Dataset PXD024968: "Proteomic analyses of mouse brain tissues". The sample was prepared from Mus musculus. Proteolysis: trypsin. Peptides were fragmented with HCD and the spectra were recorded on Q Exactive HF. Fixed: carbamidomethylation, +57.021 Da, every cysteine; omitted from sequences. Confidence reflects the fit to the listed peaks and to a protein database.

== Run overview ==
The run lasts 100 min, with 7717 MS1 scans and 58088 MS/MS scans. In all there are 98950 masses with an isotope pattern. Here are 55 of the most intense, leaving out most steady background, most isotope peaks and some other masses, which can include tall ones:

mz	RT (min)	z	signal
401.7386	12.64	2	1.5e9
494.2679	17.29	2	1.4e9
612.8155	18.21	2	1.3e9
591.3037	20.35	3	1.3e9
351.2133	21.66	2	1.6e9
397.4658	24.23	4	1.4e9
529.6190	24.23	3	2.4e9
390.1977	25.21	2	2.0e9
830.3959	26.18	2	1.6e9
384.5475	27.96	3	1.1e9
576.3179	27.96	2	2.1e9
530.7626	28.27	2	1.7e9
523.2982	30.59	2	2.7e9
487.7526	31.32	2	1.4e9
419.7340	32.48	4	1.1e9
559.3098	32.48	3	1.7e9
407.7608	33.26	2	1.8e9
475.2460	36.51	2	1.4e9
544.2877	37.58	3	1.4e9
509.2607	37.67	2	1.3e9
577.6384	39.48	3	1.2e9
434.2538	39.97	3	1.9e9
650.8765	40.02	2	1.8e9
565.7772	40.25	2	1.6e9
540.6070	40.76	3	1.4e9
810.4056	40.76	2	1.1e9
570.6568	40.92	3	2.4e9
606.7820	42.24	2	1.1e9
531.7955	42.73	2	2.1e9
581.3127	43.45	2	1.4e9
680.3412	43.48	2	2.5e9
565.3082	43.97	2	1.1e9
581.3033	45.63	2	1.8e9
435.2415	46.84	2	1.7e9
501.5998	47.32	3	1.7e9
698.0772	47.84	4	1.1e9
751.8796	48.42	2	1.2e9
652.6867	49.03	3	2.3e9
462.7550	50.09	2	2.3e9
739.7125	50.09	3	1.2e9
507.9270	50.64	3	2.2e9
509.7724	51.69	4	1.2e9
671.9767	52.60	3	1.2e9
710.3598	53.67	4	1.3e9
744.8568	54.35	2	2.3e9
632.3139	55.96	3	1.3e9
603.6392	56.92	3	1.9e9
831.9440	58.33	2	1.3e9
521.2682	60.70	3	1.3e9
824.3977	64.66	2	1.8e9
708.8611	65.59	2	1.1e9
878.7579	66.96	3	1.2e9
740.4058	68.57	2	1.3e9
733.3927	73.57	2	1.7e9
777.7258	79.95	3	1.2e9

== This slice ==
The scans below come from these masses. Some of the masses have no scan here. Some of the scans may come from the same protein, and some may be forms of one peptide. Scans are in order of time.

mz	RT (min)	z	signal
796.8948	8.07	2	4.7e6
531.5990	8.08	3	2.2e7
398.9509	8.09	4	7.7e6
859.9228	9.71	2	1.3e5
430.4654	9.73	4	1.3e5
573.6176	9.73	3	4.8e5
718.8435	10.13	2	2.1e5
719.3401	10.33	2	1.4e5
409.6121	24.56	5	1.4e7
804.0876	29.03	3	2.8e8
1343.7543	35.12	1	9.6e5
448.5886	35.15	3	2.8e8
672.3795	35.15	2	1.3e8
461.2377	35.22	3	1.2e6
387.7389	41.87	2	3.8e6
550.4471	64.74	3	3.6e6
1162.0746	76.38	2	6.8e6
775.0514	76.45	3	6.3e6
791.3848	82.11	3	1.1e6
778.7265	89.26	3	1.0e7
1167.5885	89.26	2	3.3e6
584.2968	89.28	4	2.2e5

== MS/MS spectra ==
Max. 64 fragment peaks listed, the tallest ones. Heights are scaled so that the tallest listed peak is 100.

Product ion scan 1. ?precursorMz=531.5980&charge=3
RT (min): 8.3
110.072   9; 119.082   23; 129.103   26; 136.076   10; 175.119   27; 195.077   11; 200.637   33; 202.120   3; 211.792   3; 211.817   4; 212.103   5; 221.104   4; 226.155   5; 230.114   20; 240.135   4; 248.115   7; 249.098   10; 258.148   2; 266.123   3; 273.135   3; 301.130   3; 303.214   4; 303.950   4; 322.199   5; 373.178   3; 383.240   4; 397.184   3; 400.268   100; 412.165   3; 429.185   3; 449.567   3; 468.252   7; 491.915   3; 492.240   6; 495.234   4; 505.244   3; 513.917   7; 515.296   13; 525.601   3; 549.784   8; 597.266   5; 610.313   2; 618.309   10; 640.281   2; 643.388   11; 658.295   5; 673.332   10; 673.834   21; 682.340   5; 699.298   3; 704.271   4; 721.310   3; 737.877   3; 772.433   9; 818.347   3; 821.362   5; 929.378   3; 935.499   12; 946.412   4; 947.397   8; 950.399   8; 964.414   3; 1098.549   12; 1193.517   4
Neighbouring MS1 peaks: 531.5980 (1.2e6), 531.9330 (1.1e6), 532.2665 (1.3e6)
Peak labels: 175.119 y1 +R, 303.214 y2 +K, 400.268 y3 +P, 200.637 y3++, 515.296 y4 +D, 258.148 y4++, 643.388 y5 +K, 322.199 y5++, 772.433 y6 +E, 935.499 y7 +Y, 468.252 y7++, 1098.549 y8 +Y, 549.784 y8++, 618.309 y9++ +H, 682.340 y10++ +Q, 230.114 b2 +TQ, 495.234 b4 +QH, 658.295 b5 +Y, 821.362 b6 +Y, 950.399 b7 +E, 1193.517 b9 +KD, 597.266 b9++, 383.240 y3-NH3, 673.332 y10-H2O++, 673.834 y10-NH3++, 212.103 b2-H2O, 640.281 b5-H2O, 202.120 a2, 525.601 precursor-H2O+++, 226.155 int PK, 266.123 int QH, 273.135 int HY-CO, 301.130 int HY, 429.185 int QHY, 110.072 immonium H, 136.076 immonium Y
First choice: TQQHYYEKDPKR (prob. 99%)

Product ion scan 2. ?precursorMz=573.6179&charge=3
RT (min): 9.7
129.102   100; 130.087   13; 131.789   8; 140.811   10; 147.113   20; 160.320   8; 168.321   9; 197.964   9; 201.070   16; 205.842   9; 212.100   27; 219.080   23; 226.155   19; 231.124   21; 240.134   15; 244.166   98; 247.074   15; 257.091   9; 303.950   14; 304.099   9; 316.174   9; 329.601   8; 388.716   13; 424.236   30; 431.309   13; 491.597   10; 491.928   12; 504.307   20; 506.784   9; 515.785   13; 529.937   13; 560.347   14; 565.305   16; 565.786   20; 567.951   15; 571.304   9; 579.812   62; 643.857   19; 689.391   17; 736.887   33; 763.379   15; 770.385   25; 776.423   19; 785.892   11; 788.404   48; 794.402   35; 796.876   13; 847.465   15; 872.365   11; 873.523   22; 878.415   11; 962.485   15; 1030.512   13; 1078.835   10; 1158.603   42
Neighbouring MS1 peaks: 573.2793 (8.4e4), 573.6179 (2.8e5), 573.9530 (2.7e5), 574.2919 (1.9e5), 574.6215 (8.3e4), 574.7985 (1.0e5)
Peak labels: 147.113 y1 +K, 431.309 y3 +KR, 560.347 y4 +E, 689.391 y5 +E, 776.423 y6 +S, 388.716 y6++, 847.465 y7 +A, 424.236 y7++, 962.485 y8 +D, 1158.603 y10 +PV, 579.812 y10++, 643.857 y11++ +K, 736.887 y13++ +GE, 491.597 y13+++, 794.402 y14++ +D, 529.937 y14+++, 247.074 b2 +MD, 304.099 b3 +G, 872.365 b8, 129.102 y1-H2O, 130.087 y1-NH3, 571.304 y10-NH3++, 785.892 y14-NH3++, 219.080 a2, 567.951 precursor-NH3+++, 226.155 int KP, 491.928 y13+++ 13C
First choice: MDGEKPVDASEEKRK (prob. 99%)

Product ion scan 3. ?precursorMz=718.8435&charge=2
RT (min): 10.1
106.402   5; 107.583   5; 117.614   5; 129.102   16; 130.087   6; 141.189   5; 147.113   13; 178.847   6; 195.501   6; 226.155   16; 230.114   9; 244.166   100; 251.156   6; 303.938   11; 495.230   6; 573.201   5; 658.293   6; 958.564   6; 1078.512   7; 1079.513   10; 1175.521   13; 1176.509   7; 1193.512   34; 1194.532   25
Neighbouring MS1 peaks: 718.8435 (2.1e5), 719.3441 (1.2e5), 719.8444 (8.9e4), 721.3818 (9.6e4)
Relative to scan 1, the neutral mass is about 156.10 Da lighter. Shared peaks include that scan's b2, b4, b5 and b9. Moved by the same mass: scan 1's y2 to 147.113 (y1 here), y3 to 244.166 (y2 here).
Peak labels: 147.113 y1 +K, 244.166 y2 +P, 1079.513 y8, 230.114 b2 +TQ, 495.230 b4 +QH, 658.293 b5 +Y, 1193.512 b9, 129.102 y1-H2O, 130.087 y1-NH3, 226.155 y2-H2O, 1175.521 b9-H2O, 1176.509 b9-NH3
First choice: TQQHYYEKDPK (prob. 99%)

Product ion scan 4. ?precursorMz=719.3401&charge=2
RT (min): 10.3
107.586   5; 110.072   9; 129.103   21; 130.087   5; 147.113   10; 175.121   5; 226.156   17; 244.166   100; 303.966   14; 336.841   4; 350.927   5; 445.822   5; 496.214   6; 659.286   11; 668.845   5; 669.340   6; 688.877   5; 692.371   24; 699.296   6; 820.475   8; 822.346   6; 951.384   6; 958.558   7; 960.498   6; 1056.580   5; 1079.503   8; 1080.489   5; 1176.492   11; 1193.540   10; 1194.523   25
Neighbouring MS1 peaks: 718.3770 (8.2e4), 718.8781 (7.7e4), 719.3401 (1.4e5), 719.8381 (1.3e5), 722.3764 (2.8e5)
Relative to scan 3, this peptide measures about 0.99 Da heavier. The peaks in common include that scan's y1, y2 and y8. Shifted by that mass: scan 3's b4 to 496.214, b5 to 659.286, b9 to 1194.523.
Peak labels: 147.113 y1 +K, 244.166 y2 +P, 1079.503 y8, 496.214 b4, 659.286 b5 +Y, 822.346 b6 +Y, 951.384 b7 +E, 1194.523 b9 +KD, 129.103 y1-H2O, 130.087 y1-NH3, 226.156 y2-H2O, 1176.492 b9-H2O, 110.072 immonium H
First choice: TQ(deam)QHYYEKDPK (prob. 65%); alternatively TQQ(deam)HYYEKDPK (prob. 35%)

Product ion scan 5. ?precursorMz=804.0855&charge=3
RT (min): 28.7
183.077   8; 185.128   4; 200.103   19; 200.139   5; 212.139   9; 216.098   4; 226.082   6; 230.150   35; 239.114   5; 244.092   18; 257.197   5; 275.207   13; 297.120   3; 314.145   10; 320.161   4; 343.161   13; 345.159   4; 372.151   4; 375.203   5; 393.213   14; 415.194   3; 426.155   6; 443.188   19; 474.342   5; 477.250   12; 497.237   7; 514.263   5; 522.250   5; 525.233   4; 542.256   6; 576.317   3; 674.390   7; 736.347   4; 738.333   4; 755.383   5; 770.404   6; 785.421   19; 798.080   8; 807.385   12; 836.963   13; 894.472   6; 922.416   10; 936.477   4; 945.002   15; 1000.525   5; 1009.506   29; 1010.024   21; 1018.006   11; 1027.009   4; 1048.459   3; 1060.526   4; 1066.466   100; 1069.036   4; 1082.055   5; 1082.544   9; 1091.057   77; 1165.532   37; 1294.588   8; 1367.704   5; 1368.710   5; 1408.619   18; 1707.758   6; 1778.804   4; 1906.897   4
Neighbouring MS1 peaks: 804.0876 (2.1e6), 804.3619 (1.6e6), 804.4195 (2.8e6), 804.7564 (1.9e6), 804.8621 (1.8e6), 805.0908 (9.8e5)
Peak labels: no ion series assigned
First choice: unknown

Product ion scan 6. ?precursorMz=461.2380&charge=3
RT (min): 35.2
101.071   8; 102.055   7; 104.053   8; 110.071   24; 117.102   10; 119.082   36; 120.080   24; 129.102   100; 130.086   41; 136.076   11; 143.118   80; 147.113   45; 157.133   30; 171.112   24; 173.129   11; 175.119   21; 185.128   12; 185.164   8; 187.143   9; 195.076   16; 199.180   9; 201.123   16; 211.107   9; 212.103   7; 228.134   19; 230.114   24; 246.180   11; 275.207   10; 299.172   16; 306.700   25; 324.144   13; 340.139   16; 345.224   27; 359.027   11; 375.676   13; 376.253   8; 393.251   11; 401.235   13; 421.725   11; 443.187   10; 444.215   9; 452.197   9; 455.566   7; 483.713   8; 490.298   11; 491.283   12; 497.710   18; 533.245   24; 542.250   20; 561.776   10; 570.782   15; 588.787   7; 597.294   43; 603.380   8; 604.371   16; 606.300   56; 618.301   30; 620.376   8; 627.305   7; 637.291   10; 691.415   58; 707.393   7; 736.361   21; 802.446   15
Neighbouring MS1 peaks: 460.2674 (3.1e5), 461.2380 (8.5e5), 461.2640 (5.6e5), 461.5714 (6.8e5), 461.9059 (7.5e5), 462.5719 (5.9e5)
Peak labels: 147.113 y1 +K, 275.207 y2 +K, 604.371 y5 +SEL, 570.782 y10++, 606.300 y11++ +A, 171.112 b2 +GL, 299.172 b4 +AG, 618.301 b12++, 129.102 y1-H2O, 130.086 y1-NH3, 561.776 y10-H2O++, 597.294 y11-H2O++, 143.118 a2, 455.566 precursor-NH3+++, 228.134 int AGV, 102.055 immonium E
First choice: GLAGVENVSELKK and a calcium ion in place of two protons (+37.947 Da), position not fixed by the fragments (prob. 90%)

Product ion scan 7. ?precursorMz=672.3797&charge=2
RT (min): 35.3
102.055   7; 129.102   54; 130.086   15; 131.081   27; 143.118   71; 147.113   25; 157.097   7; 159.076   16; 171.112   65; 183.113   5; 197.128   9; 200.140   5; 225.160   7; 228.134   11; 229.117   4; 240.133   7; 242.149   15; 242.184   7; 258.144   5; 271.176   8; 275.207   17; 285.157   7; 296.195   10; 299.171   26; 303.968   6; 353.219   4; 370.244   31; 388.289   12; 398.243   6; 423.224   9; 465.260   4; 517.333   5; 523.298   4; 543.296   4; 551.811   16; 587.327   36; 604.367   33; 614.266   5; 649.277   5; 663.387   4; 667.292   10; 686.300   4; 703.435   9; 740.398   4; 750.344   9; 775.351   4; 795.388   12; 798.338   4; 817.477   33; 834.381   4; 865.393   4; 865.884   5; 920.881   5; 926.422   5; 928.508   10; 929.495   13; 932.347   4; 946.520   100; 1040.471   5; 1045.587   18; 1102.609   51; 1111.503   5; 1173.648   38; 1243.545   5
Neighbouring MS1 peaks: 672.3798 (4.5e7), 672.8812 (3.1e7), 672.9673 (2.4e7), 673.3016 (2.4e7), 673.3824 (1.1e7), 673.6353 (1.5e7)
Against scan 6, this peptide measures about 37.95 Da lighter. Shared peaks include scan 6's b2, b4, y1, y2 and y5. Shifted by that mass, divided by the ion's charge: scan 6's y10++ to 551.811, y11++ to 587.327.
Peak labels: 147.113 y1 +K, 275.207 y2 +K, 388.289 y3 +L, 517.333 y4 +E, 604.367 y5 +S, 703.435 y6 +V, 817.477 y7 +N, 946.520 y8 +E, 1045.587 y9 +V, 523.298 y9++, 1102.609 y10 +G, 551.811 y10++, 1173.648 y11 +A, 587.327 y11++, 171.112 b2 +GL, 242.149 b3 +A, 299.171 b4 +G, 398.243 b5 +V, 740.398 b8 +ENV, 129.102 y1-H2O, 130.086 y1-NH3, 928.508 y8-H2O, 929.495 y8-NH3, 543.296 y10-NH3++, 143.118 a2, 271.176 a4, 370.244 a5, 157.097 int GV, 228.134 int AGV, 229.117 int VE, 242.184 int LK, 102.055 immonium E
First choice: GLAGVENVSELKK (prob. 99%)
Probably mixed in: SAETEKEMANMKEDFEK/3 at m/z 672.97, with 159.076 b2, 423.224 y3, 667.292 y5, 775.351 b7, 795.388 y6, 926.422 y7, 1040.471 y8, 1111.503 y9

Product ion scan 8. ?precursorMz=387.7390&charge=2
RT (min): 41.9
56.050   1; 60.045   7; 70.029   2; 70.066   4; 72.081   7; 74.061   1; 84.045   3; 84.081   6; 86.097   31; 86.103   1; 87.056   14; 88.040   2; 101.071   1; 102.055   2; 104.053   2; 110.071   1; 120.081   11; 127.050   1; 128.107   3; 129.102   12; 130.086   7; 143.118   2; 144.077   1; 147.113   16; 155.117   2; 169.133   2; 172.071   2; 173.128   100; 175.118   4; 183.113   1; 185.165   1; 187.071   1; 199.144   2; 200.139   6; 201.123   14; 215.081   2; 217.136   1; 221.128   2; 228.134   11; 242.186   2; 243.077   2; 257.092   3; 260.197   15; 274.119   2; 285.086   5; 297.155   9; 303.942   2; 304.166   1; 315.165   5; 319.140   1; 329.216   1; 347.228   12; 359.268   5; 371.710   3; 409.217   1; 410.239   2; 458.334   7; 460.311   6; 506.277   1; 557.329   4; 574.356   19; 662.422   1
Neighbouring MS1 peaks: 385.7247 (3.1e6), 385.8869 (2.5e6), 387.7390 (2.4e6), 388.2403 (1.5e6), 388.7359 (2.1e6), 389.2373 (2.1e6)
Peak labels: 147.113 y1 +K, 260.197 y2 +L, 347.228 y3 +S, 460.311 y4 +L, 574.356 y5 +N, 201.123 b2 +SL, 315.165 b3 +N, 129.102 y1-H2O, 130.086 y1-NH3, 242.186 y2-H2O, 329.216 y3-H2O, 557.329 y5-NH3, 183.113 b2-H2O, 297.155 b3-H2O, 410.239 b4-H2O, 60.045 a1, 173.128 a2, 200.139 int LN-CO, 228.134 int LN, 84.081 immonium K-NH3, 86.097 immonium L/I, 87.056 immonium N
First choice: SLNLSLK (prob. 99%)

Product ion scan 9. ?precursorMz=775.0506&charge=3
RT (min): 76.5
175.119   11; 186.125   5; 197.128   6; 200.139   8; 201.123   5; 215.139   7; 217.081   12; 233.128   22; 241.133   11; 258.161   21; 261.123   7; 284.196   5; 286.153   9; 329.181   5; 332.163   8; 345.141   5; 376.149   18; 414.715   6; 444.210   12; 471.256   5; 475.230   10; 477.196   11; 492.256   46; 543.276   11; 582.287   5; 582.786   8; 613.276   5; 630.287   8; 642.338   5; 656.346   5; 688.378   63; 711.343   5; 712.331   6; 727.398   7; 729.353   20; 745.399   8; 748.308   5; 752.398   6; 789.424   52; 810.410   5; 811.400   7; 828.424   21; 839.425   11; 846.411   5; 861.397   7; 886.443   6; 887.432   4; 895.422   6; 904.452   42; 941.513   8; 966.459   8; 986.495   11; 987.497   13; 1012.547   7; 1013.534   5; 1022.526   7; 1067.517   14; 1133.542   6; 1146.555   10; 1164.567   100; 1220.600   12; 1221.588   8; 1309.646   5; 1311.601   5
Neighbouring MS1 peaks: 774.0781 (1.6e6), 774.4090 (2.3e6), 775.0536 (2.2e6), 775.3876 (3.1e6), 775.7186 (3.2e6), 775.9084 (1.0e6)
Peak labels: 175.119 y1 +R, 492.256 y4 +PGY, 688.378 y6 +PV, 789.424 y7 +T, 904.452 y8 +D, 1067.517 y9 +Y, 1164.567 y10 +P, 582.786 y10++, 1311.601 y11 +M(ox), 286.153 b2 +WV, 630.287 b5 +DTQ, 729.353 b6 +V, 828.424 b7 +V, 941.513 b8 +L, 1012.547 b9 +A, 475.230 y4-NH3, 886.443 y8-H2O, 887.432 y8-NH3, 1146.555 y10-H2O, 711.343 b6-H2O, 712.331 b6-NH3, 810.410 b7-H2O, 811.400 b7-NH3, 258.161 a2, 197.128 int PV, 217.081 int DT, 233.128 int PY-CO, 261.123 int PY, 284.196 int VLA, 329.181 int TQV, 332.163 int LAM(ox), 345.141 int DTQ, 376.149 int PYD, 444.210 int VDTQ, 477.196 int PYDT
First choice: WVDTQVVLAM(ox)PYDTPVPGYR (prob. 99%)

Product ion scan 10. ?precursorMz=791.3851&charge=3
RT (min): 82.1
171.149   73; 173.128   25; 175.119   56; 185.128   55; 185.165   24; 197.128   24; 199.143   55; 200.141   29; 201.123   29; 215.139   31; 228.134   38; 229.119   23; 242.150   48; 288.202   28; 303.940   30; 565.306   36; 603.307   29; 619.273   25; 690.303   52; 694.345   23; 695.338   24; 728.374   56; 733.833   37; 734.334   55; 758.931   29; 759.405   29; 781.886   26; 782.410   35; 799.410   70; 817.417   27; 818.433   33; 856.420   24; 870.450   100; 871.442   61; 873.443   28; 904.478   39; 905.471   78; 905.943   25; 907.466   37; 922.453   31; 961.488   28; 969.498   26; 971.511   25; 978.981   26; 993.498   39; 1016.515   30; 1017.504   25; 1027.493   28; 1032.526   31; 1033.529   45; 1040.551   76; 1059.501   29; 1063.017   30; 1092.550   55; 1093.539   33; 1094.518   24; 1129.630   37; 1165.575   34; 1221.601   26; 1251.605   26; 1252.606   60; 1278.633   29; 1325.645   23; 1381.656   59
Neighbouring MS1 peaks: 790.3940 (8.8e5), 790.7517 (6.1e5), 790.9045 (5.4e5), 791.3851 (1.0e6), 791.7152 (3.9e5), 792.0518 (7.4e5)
Peak labels: 175.119 y1 +R, 288.202 y2 +I, 565.306 y5 +GYG, 728.374 y6 +Y, 799.410 y7 +A, 870.450 y8 +A, 1040.551 y10 +GL, 978.981 y18++, 1094.518 y20++ +AC, 185.128 b2 +LA, 242.150 int GLA
First choice: LAACFLDSM(ox)ATLGLAAYGYGIR and a sodium ion in place of a proton (+21.982 Da), position not fixed by the fragments (prob. 40%)

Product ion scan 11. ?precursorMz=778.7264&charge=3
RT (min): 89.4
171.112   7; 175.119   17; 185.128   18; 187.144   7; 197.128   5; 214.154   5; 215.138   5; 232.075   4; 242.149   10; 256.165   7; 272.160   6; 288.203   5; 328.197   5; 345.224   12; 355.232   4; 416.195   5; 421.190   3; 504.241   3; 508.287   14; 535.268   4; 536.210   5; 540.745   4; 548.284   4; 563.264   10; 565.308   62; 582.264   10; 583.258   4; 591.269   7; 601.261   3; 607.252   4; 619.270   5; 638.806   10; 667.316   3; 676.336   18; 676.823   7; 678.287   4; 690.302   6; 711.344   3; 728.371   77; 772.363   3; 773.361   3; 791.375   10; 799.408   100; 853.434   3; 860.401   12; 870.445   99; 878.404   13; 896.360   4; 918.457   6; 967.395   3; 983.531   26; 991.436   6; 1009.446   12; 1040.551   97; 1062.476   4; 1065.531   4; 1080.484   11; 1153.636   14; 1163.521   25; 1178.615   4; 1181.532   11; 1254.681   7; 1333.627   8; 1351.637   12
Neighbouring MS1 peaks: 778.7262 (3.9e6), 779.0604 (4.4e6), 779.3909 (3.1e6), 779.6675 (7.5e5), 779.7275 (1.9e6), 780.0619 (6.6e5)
Peak labels: 175.119 y1 +R, 288.203 y2 +I, 345.224 y3 +G, 508.287 y4 +Y, 565.308 y5 +G, 728.371 y6 +Y, 799.408 y7 +A, 870.445 y8 +A, 983.531 y9 +L, 1040.551 y10 +G, 1153.636 y11 +L, 1254.681 y12 +T, 185.128 b2 +LA, 256.165 b3 +A, 416.195 b4 +C, 563.264 b5 +F, 791.375 b7 +LD, 878.404 b8 +S, 1009.446 b9 +M, 1080.484 b10 +A, 1181.532 b11 +T, 1351.637 b13 +LG, 328.197 y3-NH3, 548.284 y5-NH3, 711.344 y6-NH3, 773.361 b7-H2O, 860.401 b8-H2O, 991.436 b9-H2O, 1062.476 b10-H2O, 1163.521 b11-H2O, 1333.627 b13-H2O, 535.268 a5, 171.112 int LG, 187.144 int TL-CO, 197.128 int TL-H2O, 215.138 int TL, 232.075 int AC, 242.149 int GLA, 272.160 int TLG, 355.232 int LGLA, 421.190 int CFL
First choice: LAACFLDSMATLGLAAYGYGIR (prob. 99%)

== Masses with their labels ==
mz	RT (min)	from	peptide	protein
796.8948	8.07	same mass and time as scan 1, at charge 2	TQQHYYEKDPKR	Pygm
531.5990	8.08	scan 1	TQQHYYEKDPKR	Pygm
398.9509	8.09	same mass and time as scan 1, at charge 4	TQQHYYEKDPKR	Pygm
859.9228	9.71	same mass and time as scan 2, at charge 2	MDGEKPVDASEEKRK	Tars1
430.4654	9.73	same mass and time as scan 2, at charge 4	MDGEKPVDASEEKRK	Tars1
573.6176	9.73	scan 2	MDGEKPVDASEEKRK	Tars1
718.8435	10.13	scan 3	TQQHYYEKDPK	Pygm
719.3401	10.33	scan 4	TQ(deam)QHYYEKDPK (site uncertain)	Pygm
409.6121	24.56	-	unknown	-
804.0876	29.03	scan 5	unknown	-
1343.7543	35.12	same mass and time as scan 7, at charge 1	GLAGVENVSELKK	Pygm
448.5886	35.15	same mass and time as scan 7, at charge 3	GLAGVENVSELKK	Pygm
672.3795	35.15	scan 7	GLAGVENVSELKK	Pygm
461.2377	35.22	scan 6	GLAGVENVSELKK with a calcium ion in place of two protons (+37.947 Da) (unlocalised)	Pygm
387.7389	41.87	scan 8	SLNLSLK	Mtnd5
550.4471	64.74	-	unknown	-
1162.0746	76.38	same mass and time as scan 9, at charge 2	WVDTQVVLAM(ox)PYDTPVPGYR	Pygm
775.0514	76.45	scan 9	WVDTQVVLAM(ox)PYDTPVPGYR	Pygm
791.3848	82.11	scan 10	LAACFLDSM(ox)ATLGLAAYGYGIR with a sodium ion in place of a proton (+21.982 Da) (unlocalised) (only a guess)	Pygm (or a close relative), if the peptide is right
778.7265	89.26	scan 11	LAACFLDSMATLGLAAYGYGIR	Pygm (or a close relative)
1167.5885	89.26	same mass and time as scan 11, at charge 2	LAACFLDSMATLGLAAYGYGIR	Pygm (or a close relative)
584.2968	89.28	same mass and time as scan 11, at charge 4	LAACFLDSMATLGLAAYGYGIR	Pygm (or a close relative)

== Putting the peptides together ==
- Scans 1, 3, 4, 6, 7, 9 and 11: 5 peptides of Glycogen phosphorylase, muscle form (Pygm, Q9WUB3). These scans cover residues 18-30, 71-82, 140-161 and 216-235 of its 842 residues. 1 of the peptides could also come from a close relative. Scan 10 may belong here too.